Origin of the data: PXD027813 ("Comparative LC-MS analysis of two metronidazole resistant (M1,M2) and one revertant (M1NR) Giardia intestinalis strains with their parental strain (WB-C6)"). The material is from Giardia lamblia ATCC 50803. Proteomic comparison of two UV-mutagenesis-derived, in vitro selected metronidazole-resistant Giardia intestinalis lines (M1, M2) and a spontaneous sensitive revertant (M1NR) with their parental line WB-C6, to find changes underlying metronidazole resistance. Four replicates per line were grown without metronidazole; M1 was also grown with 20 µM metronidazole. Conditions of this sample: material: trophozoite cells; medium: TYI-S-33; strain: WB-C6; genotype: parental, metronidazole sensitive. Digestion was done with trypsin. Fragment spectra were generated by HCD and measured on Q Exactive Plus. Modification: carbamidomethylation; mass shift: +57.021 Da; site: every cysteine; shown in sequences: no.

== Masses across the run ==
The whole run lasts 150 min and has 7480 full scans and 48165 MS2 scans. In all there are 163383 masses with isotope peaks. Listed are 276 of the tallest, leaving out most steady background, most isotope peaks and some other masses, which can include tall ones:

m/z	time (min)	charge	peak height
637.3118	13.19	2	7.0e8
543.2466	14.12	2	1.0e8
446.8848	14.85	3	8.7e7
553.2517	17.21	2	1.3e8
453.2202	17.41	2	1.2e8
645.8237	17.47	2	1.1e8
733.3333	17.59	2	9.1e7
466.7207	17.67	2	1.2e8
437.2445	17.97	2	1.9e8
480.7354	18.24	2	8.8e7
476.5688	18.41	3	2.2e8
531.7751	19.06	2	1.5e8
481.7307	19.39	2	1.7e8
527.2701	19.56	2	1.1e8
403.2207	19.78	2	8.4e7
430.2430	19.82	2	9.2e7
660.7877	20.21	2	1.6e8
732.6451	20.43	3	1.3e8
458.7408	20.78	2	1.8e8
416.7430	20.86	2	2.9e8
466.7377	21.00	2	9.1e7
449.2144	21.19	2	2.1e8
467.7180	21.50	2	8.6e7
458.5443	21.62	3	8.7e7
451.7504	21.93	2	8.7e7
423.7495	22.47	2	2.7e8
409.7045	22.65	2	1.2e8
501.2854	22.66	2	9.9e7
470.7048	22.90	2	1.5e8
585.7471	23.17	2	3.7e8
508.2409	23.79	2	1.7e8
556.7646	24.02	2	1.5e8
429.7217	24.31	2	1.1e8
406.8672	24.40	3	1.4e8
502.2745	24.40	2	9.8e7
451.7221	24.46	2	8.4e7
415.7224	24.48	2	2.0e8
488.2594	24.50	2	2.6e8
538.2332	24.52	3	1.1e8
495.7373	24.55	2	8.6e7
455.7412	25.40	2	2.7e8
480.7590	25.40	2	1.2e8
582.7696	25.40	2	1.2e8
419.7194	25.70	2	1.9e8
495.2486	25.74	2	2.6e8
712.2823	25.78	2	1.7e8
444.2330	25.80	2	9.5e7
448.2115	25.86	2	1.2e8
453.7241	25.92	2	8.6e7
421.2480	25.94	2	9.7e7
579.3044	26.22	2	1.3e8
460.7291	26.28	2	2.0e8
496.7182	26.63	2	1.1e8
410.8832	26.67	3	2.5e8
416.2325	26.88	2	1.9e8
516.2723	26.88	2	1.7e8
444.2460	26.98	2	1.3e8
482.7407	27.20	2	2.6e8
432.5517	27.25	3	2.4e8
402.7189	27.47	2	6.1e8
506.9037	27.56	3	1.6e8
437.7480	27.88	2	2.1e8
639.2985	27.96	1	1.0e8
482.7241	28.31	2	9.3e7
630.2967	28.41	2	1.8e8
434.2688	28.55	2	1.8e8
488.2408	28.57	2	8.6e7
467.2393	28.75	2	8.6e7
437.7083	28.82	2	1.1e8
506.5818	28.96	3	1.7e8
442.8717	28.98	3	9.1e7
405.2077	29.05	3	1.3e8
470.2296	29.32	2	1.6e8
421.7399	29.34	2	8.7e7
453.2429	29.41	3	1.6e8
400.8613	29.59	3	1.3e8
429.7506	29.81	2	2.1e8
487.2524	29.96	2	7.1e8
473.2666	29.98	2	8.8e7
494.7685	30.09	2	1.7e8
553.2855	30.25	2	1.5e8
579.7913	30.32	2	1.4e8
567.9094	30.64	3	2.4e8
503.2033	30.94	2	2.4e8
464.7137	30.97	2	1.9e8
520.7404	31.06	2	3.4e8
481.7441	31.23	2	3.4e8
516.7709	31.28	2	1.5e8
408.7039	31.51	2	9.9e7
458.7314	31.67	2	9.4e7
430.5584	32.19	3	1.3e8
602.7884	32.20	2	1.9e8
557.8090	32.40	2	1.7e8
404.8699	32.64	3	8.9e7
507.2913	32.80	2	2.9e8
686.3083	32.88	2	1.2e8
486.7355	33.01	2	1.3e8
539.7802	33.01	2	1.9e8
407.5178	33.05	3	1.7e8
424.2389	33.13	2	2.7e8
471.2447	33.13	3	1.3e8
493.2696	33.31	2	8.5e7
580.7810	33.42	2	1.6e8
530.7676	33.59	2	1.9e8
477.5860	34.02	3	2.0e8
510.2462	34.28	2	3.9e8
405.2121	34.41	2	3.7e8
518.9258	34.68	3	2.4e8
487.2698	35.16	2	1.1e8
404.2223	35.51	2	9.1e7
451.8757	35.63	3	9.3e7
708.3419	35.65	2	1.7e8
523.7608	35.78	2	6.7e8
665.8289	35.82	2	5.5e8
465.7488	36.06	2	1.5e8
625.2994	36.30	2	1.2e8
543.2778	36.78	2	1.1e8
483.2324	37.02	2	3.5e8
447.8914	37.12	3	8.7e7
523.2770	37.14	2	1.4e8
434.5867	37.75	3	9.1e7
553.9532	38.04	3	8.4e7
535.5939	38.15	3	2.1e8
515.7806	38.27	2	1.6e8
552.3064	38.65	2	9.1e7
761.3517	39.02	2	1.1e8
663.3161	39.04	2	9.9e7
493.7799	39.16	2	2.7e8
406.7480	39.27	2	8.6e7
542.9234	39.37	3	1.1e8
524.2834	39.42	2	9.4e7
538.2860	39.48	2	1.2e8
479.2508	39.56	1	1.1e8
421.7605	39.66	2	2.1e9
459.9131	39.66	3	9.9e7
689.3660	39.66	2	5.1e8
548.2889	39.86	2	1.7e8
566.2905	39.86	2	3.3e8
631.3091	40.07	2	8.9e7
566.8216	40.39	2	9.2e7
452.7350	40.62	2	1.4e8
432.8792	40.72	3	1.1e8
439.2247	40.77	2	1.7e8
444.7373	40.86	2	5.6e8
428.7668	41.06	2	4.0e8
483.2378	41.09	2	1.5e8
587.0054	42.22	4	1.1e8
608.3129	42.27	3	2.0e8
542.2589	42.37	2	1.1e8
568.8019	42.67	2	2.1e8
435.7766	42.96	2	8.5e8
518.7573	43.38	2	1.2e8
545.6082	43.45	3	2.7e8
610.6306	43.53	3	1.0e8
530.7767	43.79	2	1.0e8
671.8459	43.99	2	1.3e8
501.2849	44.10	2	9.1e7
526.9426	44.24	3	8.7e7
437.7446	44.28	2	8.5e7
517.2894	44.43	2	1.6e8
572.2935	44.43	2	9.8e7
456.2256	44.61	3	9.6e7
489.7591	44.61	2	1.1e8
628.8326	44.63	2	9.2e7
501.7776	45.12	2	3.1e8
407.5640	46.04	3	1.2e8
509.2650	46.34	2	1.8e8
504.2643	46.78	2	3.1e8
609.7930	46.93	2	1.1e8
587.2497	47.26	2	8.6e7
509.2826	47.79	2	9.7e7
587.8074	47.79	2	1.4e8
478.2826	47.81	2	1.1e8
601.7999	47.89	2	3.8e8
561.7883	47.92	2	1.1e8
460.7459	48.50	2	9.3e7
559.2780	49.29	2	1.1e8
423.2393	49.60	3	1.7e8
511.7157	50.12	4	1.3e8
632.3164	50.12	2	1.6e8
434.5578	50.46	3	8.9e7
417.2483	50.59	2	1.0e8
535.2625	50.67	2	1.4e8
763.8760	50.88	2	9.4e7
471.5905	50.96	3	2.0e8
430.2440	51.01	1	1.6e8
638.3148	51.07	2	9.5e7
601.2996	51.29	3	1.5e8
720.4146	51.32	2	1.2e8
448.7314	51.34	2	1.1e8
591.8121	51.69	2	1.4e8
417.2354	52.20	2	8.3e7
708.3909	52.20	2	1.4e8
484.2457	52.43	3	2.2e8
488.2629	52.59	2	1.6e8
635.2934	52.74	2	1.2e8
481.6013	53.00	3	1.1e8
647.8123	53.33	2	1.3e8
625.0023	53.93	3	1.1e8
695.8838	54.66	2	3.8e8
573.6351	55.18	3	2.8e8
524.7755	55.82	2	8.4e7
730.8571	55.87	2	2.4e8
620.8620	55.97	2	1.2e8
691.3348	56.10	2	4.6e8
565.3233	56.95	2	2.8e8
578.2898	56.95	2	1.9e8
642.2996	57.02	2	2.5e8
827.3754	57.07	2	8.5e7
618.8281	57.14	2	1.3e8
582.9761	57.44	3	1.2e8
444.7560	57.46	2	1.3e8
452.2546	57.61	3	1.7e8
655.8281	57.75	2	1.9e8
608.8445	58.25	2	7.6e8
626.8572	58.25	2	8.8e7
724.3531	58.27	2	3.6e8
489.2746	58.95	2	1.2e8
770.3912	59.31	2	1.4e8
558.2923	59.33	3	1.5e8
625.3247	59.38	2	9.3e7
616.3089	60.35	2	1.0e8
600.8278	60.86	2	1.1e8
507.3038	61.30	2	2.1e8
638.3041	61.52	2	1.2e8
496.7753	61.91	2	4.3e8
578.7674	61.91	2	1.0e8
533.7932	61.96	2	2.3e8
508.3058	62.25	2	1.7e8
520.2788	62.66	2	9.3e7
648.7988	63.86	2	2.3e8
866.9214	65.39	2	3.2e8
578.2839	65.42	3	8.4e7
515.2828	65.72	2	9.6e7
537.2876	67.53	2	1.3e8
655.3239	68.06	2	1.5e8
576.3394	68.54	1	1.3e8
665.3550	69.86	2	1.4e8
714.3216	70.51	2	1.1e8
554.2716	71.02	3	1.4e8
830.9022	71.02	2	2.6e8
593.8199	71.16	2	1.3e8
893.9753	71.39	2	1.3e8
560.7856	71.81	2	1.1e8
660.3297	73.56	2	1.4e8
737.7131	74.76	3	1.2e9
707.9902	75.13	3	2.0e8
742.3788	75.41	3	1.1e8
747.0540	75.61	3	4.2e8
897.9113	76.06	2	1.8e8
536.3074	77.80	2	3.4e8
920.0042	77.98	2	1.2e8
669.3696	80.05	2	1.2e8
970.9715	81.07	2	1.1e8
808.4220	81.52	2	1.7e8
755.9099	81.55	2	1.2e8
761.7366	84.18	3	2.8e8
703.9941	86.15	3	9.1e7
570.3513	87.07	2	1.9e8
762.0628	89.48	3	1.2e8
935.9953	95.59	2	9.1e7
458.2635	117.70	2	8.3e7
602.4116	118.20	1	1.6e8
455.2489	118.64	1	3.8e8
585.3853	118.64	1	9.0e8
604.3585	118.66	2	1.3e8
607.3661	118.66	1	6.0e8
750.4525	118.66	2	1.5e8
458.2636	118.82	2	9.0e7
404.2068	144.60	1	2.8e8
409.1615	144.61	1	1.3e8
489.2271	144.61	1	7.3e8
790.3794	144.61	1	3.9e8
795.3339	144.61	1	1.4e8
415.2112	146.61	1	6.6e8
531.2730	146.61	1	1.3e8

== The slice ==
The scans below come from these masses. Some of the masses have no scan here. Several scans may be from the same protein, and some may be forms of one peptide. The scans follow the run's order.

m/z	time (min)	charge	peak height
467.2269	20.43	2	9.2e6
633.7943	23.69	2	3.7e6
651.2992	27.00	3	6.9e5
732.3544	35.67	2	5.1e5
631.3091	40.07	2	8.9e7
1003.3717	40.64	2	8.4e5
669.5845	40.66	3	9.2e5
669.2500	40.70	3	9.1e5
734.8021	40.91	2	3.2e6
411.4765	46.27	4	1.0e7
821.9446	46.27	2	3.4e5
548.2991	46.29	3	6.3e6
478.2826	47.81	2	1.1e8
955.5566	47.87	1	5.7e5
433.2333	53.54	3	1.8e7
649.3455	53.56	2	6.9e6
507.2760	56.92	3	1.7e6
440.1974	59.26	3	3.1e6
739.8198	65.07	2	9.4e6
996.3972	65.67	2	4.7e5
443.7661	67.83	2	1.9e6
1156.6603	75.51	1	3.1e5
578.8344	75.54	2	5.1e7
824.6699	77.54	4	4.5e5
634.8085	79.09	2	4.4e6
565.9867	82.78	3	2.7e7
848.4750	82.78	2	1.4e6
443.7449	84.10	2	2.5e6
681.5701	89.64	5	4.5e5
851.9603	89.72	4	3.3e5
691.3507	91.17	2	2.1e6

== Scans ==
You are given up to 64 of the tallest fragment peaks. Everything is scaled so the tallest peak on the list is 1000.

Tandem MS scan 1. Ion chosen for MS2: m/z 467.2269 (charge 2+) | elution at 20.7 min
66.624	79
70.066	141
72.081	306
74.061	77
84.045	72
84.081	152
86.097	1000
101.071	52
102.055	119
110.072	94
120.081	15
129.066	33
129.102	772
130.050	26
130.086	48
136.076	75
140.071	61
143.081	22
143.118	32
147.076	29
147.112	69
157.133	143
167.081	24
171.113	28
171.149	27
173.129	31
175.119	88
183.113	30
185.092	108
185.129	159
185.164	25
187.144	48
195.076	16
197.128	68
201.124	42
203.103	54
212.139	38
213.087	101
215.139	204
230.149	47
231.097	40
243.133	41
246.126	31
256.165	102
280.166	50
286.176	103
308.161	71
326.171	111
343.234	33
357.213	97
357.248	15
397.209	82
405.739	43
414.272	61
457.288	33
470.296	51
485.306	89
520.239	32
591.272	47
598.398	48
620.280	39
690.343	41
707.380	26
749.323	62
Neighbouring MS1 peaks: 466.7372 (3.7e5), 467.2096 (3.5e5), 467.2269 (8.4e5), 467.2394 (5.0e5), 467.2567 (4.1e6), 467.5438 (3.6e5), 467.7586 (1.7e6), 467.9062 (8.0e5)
Best candidate: LAEGVCER
Chance of being right: 85%
Fragment ions: y(1) +R (175.119), y(5) (620.280), y(6) +E (749.323), b(2) +LA (185.129), a(2) (157.133), a(3) (286.176), imm V (72.081), imm E-H2O (84.045), imm L/I (86.097), imm E (102.055)

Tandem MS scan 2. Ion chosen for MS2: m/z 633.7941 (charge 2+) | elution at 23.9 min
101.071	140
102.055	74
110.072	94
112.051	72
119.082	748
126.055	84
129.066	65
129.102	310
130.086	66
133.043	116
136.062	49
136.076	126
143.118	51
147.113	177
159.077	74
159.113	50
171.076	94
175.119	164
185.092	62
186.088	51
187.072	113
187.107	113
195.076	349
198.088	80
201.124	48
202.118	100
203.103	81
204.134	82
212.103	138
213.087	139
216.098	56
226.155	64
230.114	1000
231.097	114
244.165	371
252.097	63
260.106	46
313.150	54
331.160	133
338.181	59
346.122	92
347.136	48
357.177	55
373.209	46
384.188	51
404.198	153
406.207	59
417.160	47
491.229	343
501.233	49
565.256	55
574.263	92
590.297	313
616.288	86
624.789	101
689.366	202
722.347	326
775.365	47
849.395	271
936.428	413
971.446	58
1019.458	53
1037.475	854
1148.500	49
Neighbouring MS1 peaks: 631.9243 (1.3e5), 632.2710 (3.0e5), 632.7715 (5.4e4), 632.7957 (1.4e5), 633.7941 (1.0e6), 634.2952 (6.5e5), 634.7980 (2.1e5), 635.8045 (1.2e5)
Best candidate: TQTSCVVSCPK
Chance of being right: 99%
Fragment ions: y(1) +K (147.113), y(2) +P (244.165), y(3) +C (404.198), y(4) +S (491.229), y(5) +V (590.297), y(6) +V (689.366), y(7) +C (849.395), y(8) +S (936.428), y(9) +T (1037.475), b(2) +TQ (230.114), b(3) +T (331.160), y(1)-H2O (129.102), y(1)-NH3 (130.086), y(2)-H2O (226.155), y(9)-H2O (1019.458), y(10)-NH3 (1148.500), y(10)-H2O++ (574.263), b(2)-H2O (212.103), b(2)-NH3 (213.087), b(3)-H2O (313.150), a(2) (202.118), prec-H2O++ (624.789), internal VS-CO (159.113), internal VS (187.107), internal CV (260.106), internal SCV (347.136), imm Q (101.071), imm C(cam) (133.043)

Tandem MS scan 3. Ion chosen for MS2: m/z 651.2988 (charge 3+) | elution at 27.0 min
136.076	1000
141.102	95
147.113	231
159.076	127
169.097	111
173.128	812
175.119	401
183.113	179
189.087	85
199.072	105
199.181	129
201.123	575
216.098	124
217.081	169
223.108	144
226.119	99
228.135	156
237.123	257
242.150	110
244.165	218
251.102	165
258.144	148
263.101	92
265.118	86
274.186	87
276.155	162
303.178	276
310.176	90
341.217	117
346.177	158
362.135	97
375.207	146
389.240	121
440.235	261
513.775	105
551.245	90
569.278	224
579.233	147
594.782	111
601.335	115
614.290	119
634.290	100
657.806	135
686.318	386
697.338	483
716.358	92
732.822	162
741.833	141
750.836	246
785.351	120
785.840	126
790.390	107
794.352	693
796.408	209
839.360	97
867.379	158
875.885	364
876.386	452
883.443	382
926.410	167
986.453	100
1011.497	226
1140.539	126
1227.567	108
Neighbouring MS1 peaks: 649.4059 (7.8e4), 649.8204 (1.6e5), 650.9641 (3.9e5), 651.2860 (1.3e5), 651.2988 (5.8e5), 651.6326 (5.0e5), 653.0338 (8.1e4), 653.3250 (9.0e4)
Best candidate: VTYSEGSSEQSVQEHQR at M+1
Chance of being right: 99%
Fragment ions: y(1) +R (175.119), y(2) +Q (303.178), y(3) +H (440.235), y(4) +E (569.278), y(5) +Q (697.338), y(6) +V (796.408), y(7) +S (883.443), y(8) +Q (1011.497), y(9) +E (1140.539), y(10) +S (1227.567), y(10)++ (614.290), y(11)++ +S (657.806), y(12)++ +G (686.318), y(13)++ +E (750.836), y(14)++ +S (794.352), y(15)++ +Y (875.885), y(16)++ +T (926.410), b(2) +VT (201.123), y(13)-H2O++ (741.833), y(14)-H2O++ (785.351), y(14)-NH3++ (785.840), y(15)-NH3++ (867.379), b(2)-H2O (183.113), b(3)-H2O (346.177), a(2) (173.128), internal SE-CO (189.087), internal SE-H2O (199.072), internal QS (216.098), internal SE (217.081), internal YS-CO (223.108), internal VQ (228.135), internal TY-CO (237.123), internal YS (251.102), internal TY (265.118), imm Y (136.076), y(15)++ 13C (876.386)

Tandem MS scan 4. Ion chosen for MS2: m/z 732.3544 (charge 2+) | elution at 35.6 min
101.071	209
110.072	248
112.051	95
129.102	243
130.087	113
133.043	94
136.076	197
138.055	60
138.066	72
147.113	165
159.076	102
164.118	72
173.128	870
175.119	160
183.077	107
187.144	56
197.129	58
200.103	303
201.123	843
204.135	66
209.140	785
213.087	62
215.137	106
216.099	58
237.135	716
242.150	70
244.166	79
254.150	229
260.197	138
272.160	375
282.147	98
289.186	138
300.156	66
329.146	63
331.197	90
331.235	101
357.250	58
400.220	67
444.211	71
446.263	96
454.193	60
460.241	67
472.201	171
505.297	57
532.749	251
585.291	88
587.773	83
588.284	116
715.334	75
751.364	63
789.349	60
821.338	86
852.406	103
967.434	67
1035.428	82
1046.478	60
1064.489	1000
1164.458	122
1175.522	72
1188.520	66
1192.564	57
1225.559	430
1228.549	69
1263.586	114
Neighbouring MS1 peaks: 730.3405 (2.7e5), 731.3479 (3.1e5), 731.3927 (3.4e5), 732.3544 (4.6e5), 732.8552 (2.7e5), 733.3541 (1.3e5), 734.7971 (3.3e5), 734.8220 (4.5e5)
Best candidate: SIAQPDTYQESPK
Chance of being right: 99%
Fragment ions: y(1) +K (147.113), y(2) +P (244.166), y(3) +S (331.197), y(4) +E (460.241), y(6) +YQ (751.364), y(7) +T (852.406), y(8) +D (967.434), y(9) +P (1064.489), y(9)++ (532.749), y(10) +Q (1192.564), y(11) +A (1263.586), b(2) +SI (201.123), b(3) +A (272.160), b(4) +Q (400.220), y(1)-H2O (129.102), y(1)-NH3 (130.087), y(9)-H2O (1046.478), y(10)-NH3 (1175.522), y(10)-H2O++ (587.773), b(3)-H2O (254.150), a(2) (173.128), internal AQ (200.103), internal PD (213.087), imm Q (101.071), imm Y (136.076)

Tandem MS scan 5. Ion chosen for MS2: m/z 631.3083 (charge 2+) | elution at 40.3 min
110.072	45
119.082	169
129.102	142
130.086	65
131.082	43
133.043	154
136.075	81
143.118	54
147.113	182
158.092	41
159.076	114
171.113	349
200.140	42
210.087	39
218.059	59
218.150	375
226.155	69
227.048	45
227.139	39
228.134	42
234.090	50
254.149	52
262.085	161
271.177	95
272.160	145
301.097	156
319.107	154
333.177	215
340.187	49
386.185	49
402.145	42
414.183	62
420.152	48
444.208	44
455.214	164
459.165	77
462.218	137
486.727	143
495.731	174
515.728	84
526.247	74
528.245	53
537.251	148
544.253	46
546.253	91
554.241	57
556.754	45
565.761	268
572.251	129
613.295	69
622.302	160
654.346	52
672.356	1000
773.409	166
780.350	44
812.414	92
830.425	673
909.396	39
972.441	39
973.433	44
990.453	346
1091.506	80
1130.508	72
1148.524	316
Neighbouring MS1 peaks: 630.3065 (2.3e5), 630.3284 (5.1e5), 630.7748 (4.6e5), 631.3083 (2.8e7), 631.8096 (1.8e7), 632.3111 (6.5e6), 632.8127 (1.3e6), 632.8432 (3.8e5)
Best candidate: IGTCGTPLEDAK
Chance of being right: 99%
Fragment ions: y(1) +K (147.113), y(2) +A (218.150), y(3) +D (333.177), y(4) +E (462.218), y(6) +PL (672.356), y(7) +T (773.409), y(8) +G (830.425), y(9) +C (990.453), y(9)++ (495.731), y(10) +T (1091.506), y(10)++ (546.253), y(11) +G (1148.524), b(2) +IG (171.113), b(3) +T (272.160), y(1)-H2O (129.102), y(1)-NH3 (130.086), y(2)-H2O (200.140), y(4)-H2O (444.208), y(6)-H2O (654.346), y(8)-H2O (812.414), y(9)-H2O (972.441), y(9)-NH3 (973.433), y(9)-H2O++ (486.727), y(10)-H2O++ (537.251), y(11)-H2O (1130.508), y(11)-H2O++ (565.761), b(3)-H2O (254.149), b(4)-H2O (414.183), b(6)-H2O (572.251), a(2) (143.118), prec-H2O++ (622.302), internal GT-CO (131.082), internal GT (159.076), internal CG (218.059), internal TC-CO (234.090), internal TC (262.085), internal GTC-H2O (301.097), internal GTC (319.107), internal PLE (340.187), internal TCGT (420.152), internal PLED (455.214), internal PLEDA (526.247), imm C(cam) (133.043)

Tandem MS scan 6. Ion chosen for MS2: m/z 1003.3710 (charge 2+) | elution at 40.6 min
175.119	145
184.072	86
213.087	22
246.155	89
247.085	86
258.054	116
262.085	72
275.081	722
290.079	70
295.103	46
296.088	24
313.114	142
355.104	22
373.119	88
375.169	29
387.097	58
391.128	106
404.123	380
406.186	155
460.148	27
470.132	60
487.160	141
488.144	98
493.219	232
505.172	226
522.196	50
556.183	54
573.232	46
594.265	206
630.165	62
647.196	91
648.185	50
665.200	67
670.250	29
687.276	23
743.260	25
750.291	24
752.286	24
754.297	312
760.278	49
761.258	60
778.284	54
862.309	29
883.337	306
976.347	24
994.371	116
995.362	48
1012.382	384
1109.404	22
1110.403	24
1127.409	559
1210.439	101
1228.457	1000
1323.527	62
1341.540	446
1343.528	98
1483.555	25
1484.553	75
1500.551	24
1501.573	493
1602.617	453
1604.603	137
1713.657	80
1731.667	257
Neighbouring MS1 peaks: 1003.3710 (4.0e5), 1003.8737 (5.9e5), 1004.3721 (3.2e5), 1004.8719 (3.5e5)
Best candidate: NCETCLTDEECTSCAR
Chance of being right: 99%
Fragment ions: y(1) +R (175.119), y(2) +A (246.155), y(3) +C (406.186), y(4) +S (493.219), y(5) +T (594.265), y(6) +C (754.297), y(7) +E (883.337), y(8) +E (1012.382), y(9) +D (1127.409), y(10) +T (1228.457), y(11) +L (1341.540), y(12) +C (1501.573), y(13) +T (1602.617), y(14) +E (1731.667), b(2) +NC (275.081), b(3) +E (404.123), b(4) +T (505.172), b(5) +C (665.200), b(6) +L (778.284), y(8)-NH3 (995.362), y(9)-H2O (1109.404), y(10)-H2O (1210.439), y(11)-H2O (1323.527), y(12)-H2O (1483.555), y(12)-NH3 (1484.553), y(14)-H2O (1713.657), b(2)-NH3 (258.054), b(3)-NH3 (387.097), b(4)-H2O (487.160), b(4)-NH3 (488.144), b(5)-H2O (647.196), b(6)-H2O (760.278), b(6)-NH3 (761.258), b(7)-NH3 (862.309), b(8)-H2O (976.347), a(2) (247.085), a(6) (750.291), internal TC (262.085), internal CE (290.079), internal CET-H2O (373.119), internal TCL (375.169), internal CET (391.128), y(9)-H2O 13C (1110.403)

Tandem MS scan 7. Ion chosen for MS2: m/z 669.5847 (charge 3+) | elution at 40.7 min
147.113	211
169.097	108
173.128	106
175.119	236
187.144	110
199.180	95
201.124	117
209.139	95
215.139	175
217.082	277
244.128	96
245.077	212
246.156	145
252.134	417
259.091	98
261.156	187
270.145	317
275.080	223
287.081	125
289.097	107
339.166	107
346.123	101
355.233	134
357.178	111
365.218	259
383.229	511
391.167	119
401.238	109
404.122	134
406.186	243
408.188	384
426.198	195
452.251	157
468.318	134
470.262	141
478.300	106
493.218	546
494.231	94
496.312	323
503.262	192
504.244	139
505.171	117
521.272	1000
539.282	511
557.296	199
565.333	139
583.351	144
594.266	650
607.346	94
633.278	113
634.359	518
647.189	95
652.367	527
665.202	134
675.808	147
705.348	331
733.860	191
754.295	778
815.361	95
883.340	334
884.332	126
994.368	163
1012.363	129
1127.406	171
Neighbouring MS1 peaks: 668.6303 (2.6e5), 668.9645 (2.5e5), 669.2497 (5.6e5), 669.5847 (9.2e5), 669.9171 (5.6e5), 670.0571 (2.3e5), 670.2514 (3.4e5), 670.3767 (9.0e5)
Best candidate: NCETCLTDEECTSCAR at M+1
Chance of being right: 99%
Fragment ions: y(1) +R (175.119), y(2) +A (246.156), y(3) +C (406.186), y(4) +S (493.218), y(5) +T (594.266), y(6) +C (754.295), y(7) +E (883.340), y(9) +DE (1127.406), b(2) +NC (275.080), b(3) +E (404.122), b(4) +T (505.171), b(5) +C (665.202), b(8) +LTD (994.368), b(5)-H2O (647.189), internal TDE (346.123)

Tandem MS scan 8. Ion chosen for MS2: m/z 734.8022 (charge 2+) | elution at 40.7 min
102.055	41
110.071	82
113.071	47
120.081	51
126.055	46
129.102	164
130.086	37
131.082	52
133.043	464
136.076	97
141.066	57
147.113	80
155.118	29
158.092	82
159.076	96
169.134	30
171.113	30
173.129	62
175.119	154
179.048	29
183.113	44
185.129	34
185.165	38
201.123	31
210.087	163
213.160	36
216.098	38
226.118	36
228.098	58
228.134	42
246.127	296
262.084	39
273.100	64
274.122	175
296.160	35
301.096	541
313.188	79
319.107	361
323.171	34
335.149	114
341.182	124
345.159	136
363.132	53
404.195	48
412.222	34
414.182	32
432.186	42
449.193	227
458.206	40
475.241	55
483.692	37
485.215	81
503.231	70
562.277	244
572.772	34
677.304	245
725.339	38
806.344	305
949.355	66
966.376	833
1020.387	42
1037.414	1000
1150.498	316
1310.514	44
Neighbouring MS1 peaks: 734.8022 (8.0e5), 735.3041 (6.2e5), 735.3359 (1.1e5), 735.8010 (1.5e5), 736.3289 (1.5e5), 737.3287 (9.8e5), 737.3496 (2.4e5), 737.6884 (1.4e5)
Best candidate: GTCLACEDINCR
Chance of being right: 99%
Fragment ions: y(1) +R (175.119), y(2) +C (335.149), y(3) +N (449.193), y(4) +I (562.277), y(5) +D (677.304), y(6) +E (806.344), y(7) +C (966.376), y(7)++ (483.692), y(8) +A (1037.414), y(9) +L (1150.498), b(2) +GT (159.076), b(3) +C (319.107), b(5) +LA (503.231), y(1)-NH3 (158.092), y(7)-NH3 (949.355), y(8)-NH3 (1020.387), b(2)-H2O (141.066), b(3)-H2O (301.096), b(4)-H2O (414.182), b(5)-H2O (485.215), a(2) (131.082), internal LA (185.129), internal IN (228.134), internal CL-CO (246.127), internal TC (262.084), internal CL (274.122), internal CLA (345.159), imm E (102.055), imm C(cam) (133.043)

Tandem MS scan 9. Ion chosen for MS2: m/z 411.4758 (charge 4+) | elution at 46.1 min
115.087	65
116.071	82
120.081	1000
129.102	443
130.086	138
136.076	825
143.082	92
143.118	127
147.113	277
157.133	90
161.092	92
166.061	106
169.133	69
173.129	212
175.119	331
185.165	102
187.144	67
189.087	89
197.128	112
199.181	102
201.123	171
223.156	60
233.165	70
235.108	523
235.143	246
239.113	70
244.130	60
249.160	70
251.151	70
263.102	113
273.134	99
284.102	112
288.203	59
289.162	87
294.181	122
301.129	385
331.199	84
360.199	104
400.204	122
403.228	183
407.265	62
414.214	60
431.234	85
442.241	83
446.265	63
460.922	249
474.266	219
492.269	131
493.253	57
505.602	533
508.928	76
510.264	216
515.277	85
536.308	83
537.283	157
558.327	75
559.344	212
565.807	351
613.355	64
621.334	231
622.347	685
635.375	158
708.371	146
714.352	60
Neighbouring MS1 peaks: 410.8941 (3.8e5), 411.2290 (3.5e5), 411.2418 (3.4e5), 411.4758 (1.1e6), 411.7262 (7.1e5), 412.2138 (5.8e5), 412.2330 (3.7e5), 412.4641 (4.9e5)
Best candidate: VYHLFIRPGEAANR
Chance of being right: 99%
Fragment ions: y(1) +R (175.119), y(2) +N (289.162), y(3) +A (360.199), y(4) +A (431.234), y(7) +PGE (714.352), y(9)++ +IR (492.269), y(10)++ +F (565.807), y(11)++ +L (622.347), y(12)+++ +H (460.922), y(13)+++ +Y (515.277), y(4)-NH3 (414.214), a(2) (235.143), imm F (120.081), imm Y (136.076)

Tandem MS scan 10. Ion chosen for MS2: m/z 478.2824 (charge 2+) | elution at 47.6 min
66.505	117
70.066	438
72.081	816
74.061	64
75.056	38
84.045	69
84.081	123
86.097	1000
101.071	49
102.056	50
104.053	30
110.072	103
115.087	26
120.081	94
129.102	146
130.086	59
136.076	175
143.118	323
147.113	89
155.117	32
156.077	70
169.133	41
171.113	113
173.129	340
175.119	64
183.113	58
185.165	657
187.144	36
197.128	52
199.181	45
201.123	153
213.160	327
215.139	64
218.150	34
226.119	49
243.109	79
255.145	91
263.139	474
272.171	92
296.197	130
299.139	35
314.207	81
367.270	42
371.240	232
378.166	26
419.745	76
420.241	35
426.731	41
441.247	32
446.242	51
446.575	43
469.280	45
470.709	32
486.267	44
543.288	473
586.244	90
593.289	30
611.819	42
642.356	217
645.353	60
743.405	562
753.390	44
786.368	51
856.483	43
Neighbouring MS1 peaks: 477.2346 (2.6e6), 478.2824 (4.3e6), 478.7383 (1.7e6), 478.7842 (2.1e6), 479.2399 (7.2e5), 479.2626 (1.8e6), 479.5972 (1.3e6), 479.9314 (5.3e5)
Best candidate: VLTVGDVPR
Chance of being right: 99%
Fragment ions: y(1) +R (175.119), y(2) +P (272.171), y(3) +V (371.240), y(4) +D (486.267), y(5) +G (543.288), y(6) +V (642.356), y(7) +T (743.405), y(8) +L (856.483), b(2) +VL (213.160), b(3) +T (314.207), y(2)-NH3 (255.145), y(8)-H2O++ (419.745), b(3)-H2O (296.197), a(2) (185.165), prec-H2O++ (469.280), internal VP-CO (169.133), internal TV-CO (173.129), internal TV-H2O (183.113), internal LT-CO (187.144), internal VP (197.128), internal TV (201.123), internal LT (215.139), imm P (70.066), imm V (72.081), imm T (74.061), imm L/I (86.097)

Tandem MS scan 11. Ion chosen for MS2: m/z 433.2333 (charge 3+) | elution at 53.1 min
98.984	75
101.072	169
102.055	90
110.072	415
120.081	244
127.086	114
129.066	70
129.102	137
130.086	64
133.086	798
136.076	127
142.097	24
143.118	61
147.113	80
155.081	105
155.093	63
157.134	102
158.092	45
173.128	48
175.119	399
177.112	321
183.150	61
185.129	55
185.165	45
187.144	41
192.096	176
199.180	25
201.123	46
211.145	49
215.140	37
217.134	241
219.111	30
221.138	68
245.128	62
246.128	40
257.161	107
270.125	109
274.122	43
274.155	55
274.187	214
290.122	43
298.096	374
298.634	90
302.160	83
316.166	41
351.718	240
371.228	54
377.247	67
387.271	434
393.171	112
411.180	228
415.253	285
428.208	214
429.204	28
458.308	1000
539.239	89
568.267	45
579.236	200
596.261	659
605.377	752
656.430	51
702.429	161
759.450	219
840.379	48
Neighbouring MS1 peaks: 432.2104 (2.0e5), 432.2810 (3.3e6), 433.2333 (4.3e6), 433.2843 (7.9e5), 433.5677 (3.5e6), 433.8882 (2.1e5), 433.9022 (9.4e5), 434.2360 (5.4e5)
Best candidate: HCIQGPFAIVR
Chance of being right: 99%
Fragment ions: y(1) +R (175.119), y(2) +V (274.187), y(3) +I (387.271), y(4) +A (458.308), y(5) +F (605.377), y(6) +P (702.429), y(6)++ (351.718), y(7) +G (759.450), b(2) +HC (298.096), b(3) +I (411.180), b(4) +Q (539.239), b(4)++ (270.125), b(5) +G (596.261), b(5)++ (298.634), b(7) +PF (840.379), y(1)-NH3 (158.092), y(2)-NH3 (257.161), b(3)-H2O (393.171), b(5)-NH3 (579.236), b(5)-NH3++ (290.122), a(5) (568.267), internal GP-CO (127.086), internal GP (155.081), internal AI-CO (157.134), internal AI (185.129), internal PF-CO (217.134), internal FA (219.111), internal PF (245.128), internal CI-CO (246.128), internal CI (274.122), internal PFA (316.166), imm Q (101.072), imm H (110.072), imm F (120.081)

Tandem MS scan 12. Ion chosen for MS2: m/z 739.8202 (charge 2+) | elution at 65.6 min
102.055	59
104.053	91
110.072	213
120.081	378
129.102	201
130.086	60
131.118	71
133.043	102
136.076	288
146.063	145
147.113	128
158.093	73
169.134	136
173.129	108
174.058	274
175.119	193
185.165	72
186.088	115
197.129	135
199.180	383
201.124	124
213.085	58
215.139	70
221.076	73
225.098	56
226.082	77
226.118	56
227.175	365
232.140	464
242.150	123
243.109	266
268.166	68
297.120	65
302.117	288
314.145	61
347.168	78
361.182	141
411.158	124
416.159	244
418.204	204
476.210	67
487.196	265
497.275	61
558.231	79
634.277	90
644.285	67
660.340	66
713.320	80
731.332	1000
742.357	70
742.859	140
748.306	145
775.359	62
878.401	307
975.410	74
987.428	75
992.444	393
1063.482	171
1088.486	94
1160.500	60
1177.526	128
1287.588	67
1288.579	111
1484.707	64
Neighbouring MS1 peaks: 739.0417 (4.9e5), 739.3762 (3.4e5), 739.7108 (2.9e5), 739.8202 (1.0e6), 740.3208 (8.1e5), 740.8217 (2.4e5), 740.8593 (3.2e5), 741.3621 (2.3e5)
Best candidate: (ac)-MQNANFPTDADGR
Chance of being right: 99%
Fragment ions: y(1) +R (175.119), y(2) +G (232.140), y(3) +D (347.168), y(4) +A (418.204), y(6) +TD (634.277), y(7) +P (731.332), y(8) +F (878.401), y(9) +N (992.444), y(10) +A (1063.482), y(11) +N (1177.526), b(1) +(ac)-M (174.058), b(2) +Q (302.117), b(3) +N (416.159), b(4) +A (487.196), b(6) +NF (748.306), y(1)-NH3 (158.093), y(7)-H2O (713.320), y(9)-NH3 (975.410), y(11)-NH3 (1160.500), y(12)-H2O++ (644.285), a(1) (146.063), internal NA (186.088), internal QN (243.109), internal QNA (314.145), imm M (104.053), imm F (120.081)

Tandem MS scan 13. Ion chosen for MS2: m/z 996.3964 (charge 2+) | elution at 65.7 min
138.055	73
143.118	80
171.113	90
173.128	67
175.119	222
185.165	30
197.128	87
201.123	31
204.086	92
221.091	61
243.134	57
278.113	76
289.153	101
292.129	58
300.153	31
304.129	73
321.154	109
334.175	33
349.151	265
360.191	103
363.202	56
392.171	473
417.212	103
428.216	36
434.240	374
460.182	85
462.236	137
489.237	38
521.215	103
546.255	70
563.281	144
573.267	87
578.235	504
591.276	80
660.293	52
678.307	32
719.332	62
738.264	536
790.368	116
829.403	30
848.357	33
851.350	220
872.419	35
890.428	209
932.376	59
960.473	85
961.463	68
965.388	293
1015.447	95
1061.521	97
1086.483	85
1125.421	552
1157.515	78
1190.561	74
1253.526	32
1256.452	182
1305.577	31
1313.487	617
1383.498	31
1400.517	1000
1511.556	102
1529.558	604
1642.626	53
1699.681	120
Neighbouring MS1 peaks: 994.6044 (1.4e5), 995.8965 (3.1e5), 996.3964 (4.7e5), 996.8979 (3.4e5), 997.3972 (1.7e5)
Best candidate: AGYGLESGMCNLCGEGCR at M+1
Chance of being right: 99%
Fragment ions: y(1) +R (175.119), y(3) +GC (392.171), y(4) +E (521.215), y(5) +G (578.235), y(6) +C (738.264), y(7) +L (851.350), y(8) +N (965.388), y(9) +C (1125.421), y(10) +M (1256.452), y(11) +G (1313.487), y(12) +S (1400.517), y(13) +E (1529.558), y(14) +L (1642.626), b(3) +AGY (292.129), b(4) +G (349.151), b(5) +L (462.236), b(6) +E (591.276), b(7) +S (678.307), b(12) (1253.526), y(12)-NH3 (1383.498), y(13)-H2O (1511.556), b(6)-H2O (573.267), b(7)-H2O (660.293), b(9)-H2O (848.357), a(4) (321.154), a(5) (434.240), a(6) (563.281), internal GL-CO (143.118), internal GL (171.113), internal GY (221.091), internal LE (243.134), internal GYG (278.113), internal GLE (300.153), internal YGL (334.175), internal LCGE (460.182)

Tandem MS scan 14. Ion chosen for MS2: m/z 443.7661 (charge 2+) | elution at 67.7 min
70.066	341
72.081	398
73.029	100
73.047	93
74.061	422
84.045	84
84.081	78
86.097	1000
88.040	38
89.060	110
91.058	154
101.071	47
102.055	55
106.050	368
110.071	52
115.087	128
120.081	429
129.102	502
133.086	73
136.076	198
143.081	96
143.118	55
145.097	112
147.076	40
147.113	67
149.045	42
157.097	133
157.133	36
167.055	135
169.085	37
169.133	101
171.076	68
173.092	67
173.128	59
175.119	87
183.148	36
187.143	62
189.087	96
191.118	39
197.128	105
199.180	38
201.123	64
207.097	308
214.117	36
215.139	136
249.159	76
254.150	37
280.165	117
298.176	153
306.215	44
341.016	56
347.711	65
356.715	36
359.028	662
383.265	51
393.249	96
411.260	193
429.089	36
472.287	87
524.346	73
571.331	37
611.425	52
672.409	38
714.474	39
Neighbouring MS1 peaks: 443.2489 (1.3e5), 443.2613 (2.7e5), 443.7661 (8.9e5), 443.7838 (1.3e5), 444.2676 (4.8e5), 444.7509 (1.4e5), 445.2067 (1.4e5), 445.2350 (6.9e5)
Best candidate: unknown

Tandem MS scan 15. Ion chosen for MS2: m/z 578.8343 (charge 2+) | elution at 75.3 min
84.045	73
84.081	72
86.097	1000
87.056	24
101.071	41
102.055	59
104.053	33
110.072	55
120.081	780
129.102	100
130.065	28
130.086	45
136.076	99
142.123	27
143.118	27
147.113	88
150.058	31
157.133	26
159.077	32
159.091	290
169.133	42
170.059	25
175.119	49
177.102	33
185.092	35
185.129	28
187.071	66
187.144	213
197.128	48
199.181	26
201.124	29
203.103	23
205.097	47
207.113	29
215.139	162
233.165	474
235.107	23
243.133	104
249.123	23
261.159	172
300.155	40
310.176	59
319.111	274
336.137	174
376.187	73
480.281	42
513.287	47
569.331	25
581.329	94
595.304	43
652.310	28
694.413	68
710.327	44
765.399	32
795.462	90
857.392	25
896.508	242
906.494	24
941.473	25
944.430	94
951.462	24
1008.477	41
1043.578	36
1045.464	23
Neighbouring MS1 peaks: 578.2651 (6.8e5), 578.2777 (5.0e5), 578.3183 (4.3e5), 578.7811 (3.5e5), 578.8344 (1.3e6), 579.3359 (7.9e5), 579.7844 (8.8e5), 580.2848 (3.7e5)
Best candidate: LFTTITGLYK
Chance of being right: 99%
Fragment ions: y(1) +K (147.113), y(2) +Y (310.176), y(4) +GL (480.281), y(5) +T (581.329), y(6) +I (694.413), y(7) +T (795.462), y(8) +T (896.508), y(9) +F (1043.578), b(2) +LF (261.159), y(1)-H2O (129.102), y(1)-NH3 (130.086), y(9)-H2O++ (513.287), a(2) (233.165), internal TG (159.077), internal TT-H2O (185.092), internal TI-CO (187.144), internal TI-H2O (197.128), internal TT (203.103), internal TI (215.139), internal FT (249.123), imm K-NH3 (84.081), imm L/I (86.097), imm F (120.081), imm Y (136.076)

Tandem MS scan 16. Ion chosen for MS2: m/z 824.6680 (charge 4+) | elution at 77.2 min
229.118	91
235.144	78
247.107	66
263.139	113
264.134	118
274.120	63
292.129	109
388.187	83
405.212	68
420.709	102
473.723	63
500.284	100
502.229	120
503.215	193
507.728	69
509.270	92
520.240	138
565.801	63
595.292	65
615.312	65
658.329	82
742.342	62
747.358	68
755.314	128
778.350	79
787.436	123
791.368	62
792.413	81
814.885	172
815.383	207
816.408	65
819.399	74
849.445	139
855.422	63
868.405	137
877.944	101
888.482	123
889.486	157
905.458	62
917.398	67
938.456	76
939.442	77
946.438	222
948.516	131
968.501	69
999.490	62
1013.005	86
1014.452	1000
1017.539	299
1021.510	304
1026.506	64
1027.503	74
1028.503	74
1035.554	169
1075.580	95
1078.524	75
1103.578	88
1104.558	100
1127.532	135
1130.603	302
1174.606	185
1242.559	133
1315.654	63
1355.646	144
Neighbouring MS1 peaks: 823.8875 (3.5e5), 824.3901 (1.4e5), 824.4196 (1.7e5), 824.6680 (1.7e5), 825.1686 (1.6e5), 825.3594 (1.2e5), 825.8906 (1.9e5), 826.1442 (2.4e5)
Best candidate: unknown

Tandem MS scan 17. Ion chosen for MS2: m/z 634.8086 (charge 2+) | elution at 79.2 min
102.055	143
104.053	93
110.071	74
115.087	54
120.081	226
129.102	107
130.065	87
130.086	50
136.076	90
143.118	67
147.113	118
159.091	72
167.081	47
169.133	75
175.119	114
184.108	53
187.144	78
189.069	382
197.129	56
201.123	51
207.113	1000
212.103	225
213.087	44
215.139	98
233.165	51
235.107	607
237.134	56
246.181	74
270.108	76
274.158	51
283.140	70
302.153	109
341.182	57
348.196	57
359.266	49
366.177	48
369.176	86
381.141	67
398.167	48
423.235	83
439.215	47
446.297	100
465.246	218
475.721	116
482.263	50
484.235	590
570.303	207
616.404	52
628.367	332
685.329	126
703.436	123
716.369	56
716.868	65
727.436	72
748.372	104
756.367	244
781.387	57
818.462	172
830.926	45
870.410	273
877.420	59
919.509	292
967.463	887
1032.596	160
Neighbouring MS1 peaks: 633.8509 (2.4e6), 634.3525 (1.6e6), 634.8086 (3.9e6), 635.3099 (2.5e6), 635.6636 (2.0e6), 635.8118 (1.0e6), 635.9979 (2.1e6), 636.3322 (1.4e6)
Best candidate: MGIPNADFTFR
Chance of being right: 99%
Fragment ions: y(1) +R (175.119), y(3) +TF (423.235), y(4) +F (570.303), y(5) +D (685.329), y(6) +A (756.367), y(7) +N (870.410), y(8) +P (967.463), y(8)++ (484.235), b(2) +MG (189.069), b(3) +I (302.153), y(8)-NH3++ (475.721), a(3) (274.158), internal PNA (283.140), internal PNAD (398.167), imm M (104.053), imm F (120.081)

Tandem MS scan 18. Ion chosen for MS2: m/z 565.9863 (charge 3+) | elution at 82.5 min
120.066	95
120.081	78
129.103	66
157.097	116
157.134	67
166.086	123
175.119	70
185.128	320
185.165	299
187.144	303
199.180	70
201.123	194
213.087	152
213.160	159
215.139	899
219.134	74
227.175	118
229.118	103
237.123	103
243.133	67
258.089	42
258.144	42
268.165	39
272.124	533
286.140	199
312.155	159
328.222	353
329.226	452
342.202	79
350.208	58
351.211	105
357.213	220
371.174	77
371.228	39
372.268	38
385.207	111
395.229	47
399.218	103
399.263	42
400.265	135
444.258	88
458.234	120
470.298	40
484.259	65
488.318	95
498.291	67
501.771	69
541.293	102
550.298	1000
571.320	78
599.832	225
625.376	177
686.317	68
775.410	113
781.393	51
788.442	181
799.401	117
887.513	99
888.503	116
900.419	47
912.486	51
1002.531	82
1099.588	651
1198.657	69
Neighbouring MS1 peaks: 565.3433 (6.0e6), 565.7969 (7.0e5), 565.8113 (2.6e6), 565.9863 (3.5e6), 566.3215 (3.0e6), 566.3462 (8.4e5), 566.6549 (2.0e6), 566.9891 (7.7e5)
Best candidate: VGDIIVPDVYHTVLR
Chance of being right: 99%
Fragment ions: y(1) +R (175.119), y(4) +TVL (488.318), y(5) +H (625.376), y(6) +Y (788.442), y(7) +V (887.513), y(7)++ (444.258), y(8) +D (1002.531), y(8)++ (501.771), y(9) +P (1099.588), y(9)++ (550.298), y(10) +V (1198.657), y(10)++ (599.832), b(2) +VG (157.097), b(3) +D (272.124), b(4) +I (385.207), b(5) +I (498.291), y(9)-H2O++ (541.293), a(2) (129.103), a(4) (357.213), a(5) (470.298), internal GDI (286.140), internal VPD (312.155), internal DII (342.202)

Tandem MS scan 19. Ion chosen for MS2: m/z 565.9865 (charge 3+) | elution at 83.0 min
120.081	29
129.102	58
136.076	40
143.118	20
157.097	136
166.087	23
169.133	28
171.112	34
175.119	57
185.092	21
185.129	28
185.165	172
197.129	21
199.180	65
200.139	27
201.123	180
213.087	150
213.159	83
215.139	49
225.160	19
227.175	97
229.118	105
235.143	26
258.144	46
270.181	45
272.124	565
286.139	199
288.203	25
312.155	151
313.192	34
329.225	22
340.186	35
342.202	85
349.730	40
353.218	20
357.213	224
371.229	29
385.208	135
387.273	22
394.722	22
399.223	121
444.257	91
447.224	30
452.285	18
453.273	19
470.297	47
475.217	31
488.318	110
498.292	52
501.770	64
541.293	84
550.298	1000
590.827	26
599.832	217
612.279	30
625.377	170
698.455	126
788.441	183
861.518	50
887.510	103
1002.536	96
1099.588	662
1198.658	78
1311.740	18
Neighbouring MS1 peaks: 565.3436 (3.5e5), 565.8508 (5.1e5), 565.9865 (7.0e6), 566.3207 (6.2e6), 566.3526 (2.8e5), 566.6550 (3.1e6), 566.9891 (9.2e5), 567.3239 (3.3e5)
Same precursor as scan 18. The peaks in common include scan 18's y(7), y(7)++, y(8), y(8)++, y(9), y(9)++, y(10) and y(10)++.
Best candidate: VGDIIVPDVYHTVLR
Chance of being right: 99%
Fragment ions: y(1) +R (175.119), y(2) +L (288.203), y(3) +V (387.273), y(4) +T (488.318), y(5) +H (625.377), y(5)++ (313.192), y(6) +Y (788.441), y(6)++ (394.722), y(7) +V (887.510), y(7)++ (444.257), y(8) +D (1002.536), y(8)++ (501.770), y(9) +P (1099.588), y(9)++ (550.298), y(10) +V (1198.658), y(10)++ (599.832), y(11) +I (1311.740), b(2) +VG (157.097), b(3) +D (272.124), b(4) +I (385.208), b(5) +I (498.292), y(9)-H2O++ (541.293), y(10)-H2O++ (590.827), a(2) (129.102), a(4) (357.213), a(5) (470.297), internal VP-CO (169.133), internal PD-CO (185.092), internal IV-CO (185.165), internal VP (197.129), internal II-CO (199.180), internal TV (201.123), internal PD (213.087), internal IV (213.159), internal II (227.175), internal DI (229.118), internal GDI (286.139), internal VPD (312.155), internal DII (342.202), internal GDII (399.223), internal PDVY (475.217), internal PDVYH (612.279), imm Y (136.076)

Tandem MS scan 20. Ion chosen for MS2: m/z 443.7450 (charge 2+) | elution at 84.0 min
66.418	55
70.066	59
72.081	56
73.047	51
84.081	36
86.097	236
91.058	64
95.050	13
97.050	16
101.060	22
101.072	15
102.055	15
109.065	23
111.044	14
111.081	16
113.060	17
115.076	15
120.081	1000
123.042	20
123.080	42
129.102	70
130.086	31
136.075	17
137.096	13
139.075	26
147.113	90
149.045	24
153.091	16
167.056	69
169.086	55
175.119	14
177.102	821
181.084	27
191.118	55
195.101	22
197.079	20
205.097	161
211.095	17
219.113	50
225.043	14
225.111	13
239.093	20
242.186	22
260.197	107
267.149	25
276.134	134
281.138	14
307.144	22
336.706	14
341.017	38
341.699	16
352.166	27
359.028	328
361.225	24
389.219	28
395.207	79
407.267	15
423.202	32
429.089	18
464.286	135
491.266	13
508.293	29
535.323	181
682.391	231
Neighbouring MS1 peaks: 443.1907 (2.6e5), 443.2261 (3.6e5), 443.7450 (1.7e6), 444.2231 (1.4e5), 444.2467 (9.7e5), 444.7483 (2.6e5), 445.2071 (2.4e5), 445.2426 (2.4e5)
Best candidate: GFFAGFLK
Chance of being right: 99%
Fragment ions: y(1) +K (147.113), y(2) +L (260.197), y(3) +F (407.267), y(4) +G (464.286), y(5) +A (535.323), y(6) +F (682.391), y(6)++ (341.699), b(2) +GF (205.097), b(3) +F (352.166), b(4) +A (423.202), y(1)-H2O (129.102), y(1)-NH3 (130.086), y(2)-H2O (242.186), a(2) (177.102), a(4) (395.207), internal FA-CO (191.118), internal FA (219.113), internal FAG (276.134), internal AGFL (389.219), imm K-NH3 (84.081), imm L/I (86.097), imm F (120.081)

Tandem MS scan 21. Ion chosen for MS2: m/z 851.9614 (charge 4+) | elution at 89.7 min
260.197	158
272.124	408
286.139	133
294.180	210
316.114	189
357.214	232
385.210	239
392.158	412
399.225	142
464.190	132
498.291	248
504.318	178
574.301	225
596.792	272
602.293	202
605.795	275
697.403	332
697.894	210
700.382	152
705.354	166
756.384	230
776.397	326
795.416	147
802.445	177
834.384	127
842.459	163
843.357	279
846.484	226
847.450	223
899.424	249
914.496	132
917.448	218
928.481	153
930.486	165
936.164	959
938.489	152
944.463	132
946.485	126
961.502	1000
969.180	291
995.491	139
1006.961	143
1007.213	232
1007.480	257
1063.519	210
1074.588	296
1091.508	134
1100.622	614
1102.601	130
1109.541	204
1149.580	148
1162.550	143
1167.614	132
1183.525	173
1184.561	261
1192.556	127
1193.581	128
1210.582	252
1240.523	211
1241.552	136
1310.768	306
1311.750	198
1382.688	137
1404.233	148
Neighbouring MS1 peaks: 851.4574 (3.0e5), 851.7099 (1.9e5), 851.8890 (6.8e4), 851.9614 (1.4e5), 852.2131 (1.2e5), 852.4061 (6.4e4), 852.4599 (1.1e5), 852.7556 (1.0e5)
Best candidate: VGDIIVPDVYHTVLRNPDAFGPGKSLPIEQR at M+2
Chance of being right: 60%
Fragment ions: y(7) (842.459), y(13)++ (700.382), y(25)+++ (936.164), y(26)+++ +V (969.180), b(3) +VGD (272.124), b(4) +I (385.210), b(5) +I (498.291), a(4) (357.214)

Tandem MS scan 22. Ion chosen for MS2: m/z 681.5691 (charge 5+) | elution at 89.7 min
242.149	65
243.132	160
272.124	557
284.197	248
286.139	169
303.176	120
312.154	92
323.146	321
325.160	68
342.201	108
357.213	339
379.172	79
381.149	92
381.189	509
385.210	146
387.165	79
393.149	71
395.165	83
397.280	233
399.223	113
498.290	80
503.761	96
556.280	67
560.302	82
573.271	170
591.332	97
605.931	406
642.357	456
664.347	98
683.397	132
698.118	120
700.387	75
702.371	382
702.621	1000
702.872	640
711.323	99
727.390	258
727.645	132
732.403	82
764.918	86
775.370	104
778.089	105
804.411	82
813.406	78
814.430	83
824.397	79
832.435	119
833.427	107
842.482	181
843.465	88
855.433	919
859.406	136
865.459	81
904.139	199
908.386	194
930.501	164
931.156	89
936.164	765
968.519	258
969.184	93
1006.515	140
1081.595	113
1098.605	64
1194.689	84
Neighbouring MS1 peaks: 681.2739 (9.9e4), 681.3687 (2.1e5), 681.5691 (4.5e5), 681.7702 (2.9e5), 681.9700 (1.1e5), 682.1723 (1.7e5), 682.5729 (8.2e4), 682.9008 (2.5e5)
Best candidate: VGDIIVPDVYHTVLRNPDAFGPGKSLPIEQR at M+1
Chance of being right: 90%
Fragment ions: y(2) +QR (303.176), y(5) +PIE (642.357), y(7) +SL (842.482), y(11)++ (591.332), y(13)++ +AF (700.387), y(20)+++ (732.403), y(21)+++ +H (778.089), y(22)+++ +Y (832.435), y(23)+++ +V (865.459), y(25)+++ +PD (936.164), y(26)+++ +V (969.184), b(3) +VGD (272.124), b(4) +I (385.210), b(5) +I (498.290), a(4) (357.213), internal GDI (286.139), internal VPD (312.154), internal DII (342.201), internal GDII (399.223)

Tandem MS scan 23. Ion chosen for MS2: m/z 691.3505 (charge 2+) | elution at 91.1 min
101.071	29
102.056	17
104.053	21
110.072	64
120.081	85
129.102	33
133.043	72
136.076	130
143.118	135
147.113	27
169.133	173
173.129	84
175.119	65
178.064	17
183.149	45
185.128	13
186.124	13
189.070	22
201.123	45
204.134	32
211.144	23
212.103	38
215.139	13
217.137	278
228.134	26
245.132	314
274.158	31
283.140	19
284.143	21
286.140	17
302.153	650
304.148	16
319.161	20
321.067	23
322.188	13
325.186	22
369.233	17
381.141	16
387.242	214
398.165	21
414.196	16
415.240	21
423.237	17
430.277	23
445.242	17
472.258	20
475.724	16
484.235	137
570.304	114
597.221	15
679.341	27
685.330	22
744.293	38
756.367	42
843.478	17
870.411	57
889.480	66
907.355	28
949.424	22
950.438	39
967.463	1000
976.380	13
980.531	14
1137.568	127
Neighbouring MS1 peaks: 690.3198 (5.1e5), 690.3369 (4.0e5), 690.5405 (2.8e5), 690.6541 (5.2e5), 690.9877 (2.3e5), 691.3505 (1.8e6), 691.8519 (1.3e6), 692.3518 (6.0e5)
Relative to scan 17, this peptide measures about 113.08 Da heavier. Recurring here: that scan's y(1), y(3), y(4), y(5), y(6), y(7), y(8) and y(8)++. Shifted by that mass: that scan's b(2) to 302.153 (b(3) here), b(3) to 415.240 (b(4) here).
Best candidate: LMGIPNADFTFR
Chance of being right: 99%
Fragment ions: y(1) +R (175.119), y(2) +F (322.188), y(3) +T (423.237), y(4) +F (570.304), y(5) +D (685.330), y(6) +A (756.367), y(7) +N (870.411), y(8) +P (967.463), y(8)++ (484.235), y(10) +GI (1137.568), b(2) +LM (245.132), b(3) +G (302.153), b(4) +I (415.240), y(8)-NH3 (950.438), y(8)-NH3++ (475.724), b(3)-H2O (284.143), a(2) (217.137), a(3) (274.158), a(4) (387.242), internal IP-CO (183.149), internal MG (189.070), internal IP (211.144), internal PN (212.103), internal PNA (283.140), internal IPN (325.186), internal PNAD (398.165), imm M (104.053), imm F (120.081)

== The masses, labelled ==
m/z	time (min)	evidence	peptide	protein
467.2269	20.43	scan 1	LAEGVCER	High cysteine protein (A8BAI1)
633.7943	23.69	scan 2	TQTSCVVSCPK	High cysteine protein (A8BAI1)
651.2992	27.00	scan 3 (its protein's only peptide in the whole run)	VTYSEGSSEQSVQEHQR at M+1	Uncharacterized protein (A8BRD7) (rests on one peptide)
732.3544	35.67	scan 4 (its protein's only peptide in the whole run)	SIAQPDTYQESPK	Uncharacterized protein (A8BRD7) (rests on one peptide)
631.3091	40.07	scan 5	IGTCGTPLEDAK	Uridine phosphorylase 1 (E2RU95)
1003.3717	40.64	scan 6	NCETCLTDEECTSCAR	High cysteine protein (A8BAI1)
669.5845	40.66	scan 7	NCETCLTDEECTSCAR at M+1	High cysteine protein (A8BAI1)
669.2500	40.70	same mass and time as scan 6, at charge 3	NCETCLTDEECTSCAR	High cysteine protein (A8BAI1)
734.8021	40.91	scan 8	GTCLACEDINCR	High cysteine protein (A8BAI1)
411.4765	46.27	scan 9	VYHLFIRPGEAANR	Uridine phosphorylase 1 (E2RU95)
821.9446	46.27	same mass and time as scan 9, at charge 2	VYHLFIRPGEAANR	Uridine phosphorylase 1 (E2RU95)
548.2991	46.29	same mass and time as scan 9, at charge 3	VYHLFIRPGEAANR	Uridine phosphorylase 1 (E2RU95)
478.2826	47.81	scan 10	VLTVGDVPR	Uridine phosphorylase 1 (E2RU95)
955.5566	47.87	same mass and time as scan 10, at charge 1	VLTVGDVPR	Uridine phosphorylase 1 (E2RU95)
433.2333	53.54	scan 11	HCIQGPFAIVR	Uridine phosphorylase 1 (E2RU95)
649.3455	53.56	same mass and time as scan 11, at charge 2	HCIQGPFAIVR	Uridine phosphorylase 1 (E2RU95)
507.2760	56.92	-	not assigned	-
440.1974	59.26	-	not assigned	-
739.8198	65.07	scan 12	(ac)-MQNANFPTDADGR	Uridine phosphorylase 1 (E2RU95)
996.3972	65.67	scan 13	AGYGLESGMCNLCGEGCR at M+1	High cysteine protein (A8BAI1)
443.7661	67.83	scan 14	not assigned	-
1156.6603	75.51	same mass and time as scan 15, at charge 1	LFTTITGLYK	Uridine phosphorylase 1 (E2RU95)
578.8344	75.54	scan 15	LFTTITGLYK	Uridine phosphorylase 1 (E2RU95)
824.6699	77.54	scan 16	not assigned	-
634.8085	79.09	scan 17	MGIPNADFTFR	Uridine phosphorylase 1 (E2RU95)
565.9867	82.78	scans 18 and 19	VGDIIVPDVYHTVLR	Uridine phosphorylase 1 (E2RU95)
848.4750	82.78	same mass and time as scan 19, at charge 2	VGDIIVPDVYHTVLR	Uridine phosphorylase 1 (E2RU95)
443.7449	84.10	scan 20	GFFAGFLK	High cysteine protein (A8BAI1)
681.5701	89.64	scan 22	VGDIIVPDVYHTVLRNPDAFGPGKSLPIEQR at M+1	Uridine phosphorylase 1 (E2RU95)
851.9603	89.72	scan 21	VGDIIVPDVYHTVLRNPDAFGPGKSLPIEQR at M+2 (uncertain)	Uridine phosphorylase 1 (E2RU95), if the peptide is right
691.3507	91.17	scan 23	LMGIPNADFTFR	Uridine phosphorylase 1 (E2RU95)

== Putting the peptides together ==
- Scans 1, 2, 6, 7, 8, 13 and 20: 6 peptides of High cysteine protein (GL50803_009276, A8BAI1). These scans cover residues 194-205, 242-265, 319-329, 363-370 and 391-408 of its 470 residues.
- Scans 3 and 4: 2 peptides of Uncharacterized protein (GL50803_0093693, A8BRD7). These scans cover residues 31-47 and 771-783 of its 822 residues.
- Scans 5, 9, 10, 11, 12, 15, 17, 18, 19, 22 and 23: 10 peptides of Uridine phosphorylase 1 (GL50803_009779, E2RU95). These scans cover residues 1-36, 57-66, 76-87 and 91-144 of its 310 residues. Scan 21 may belong here too.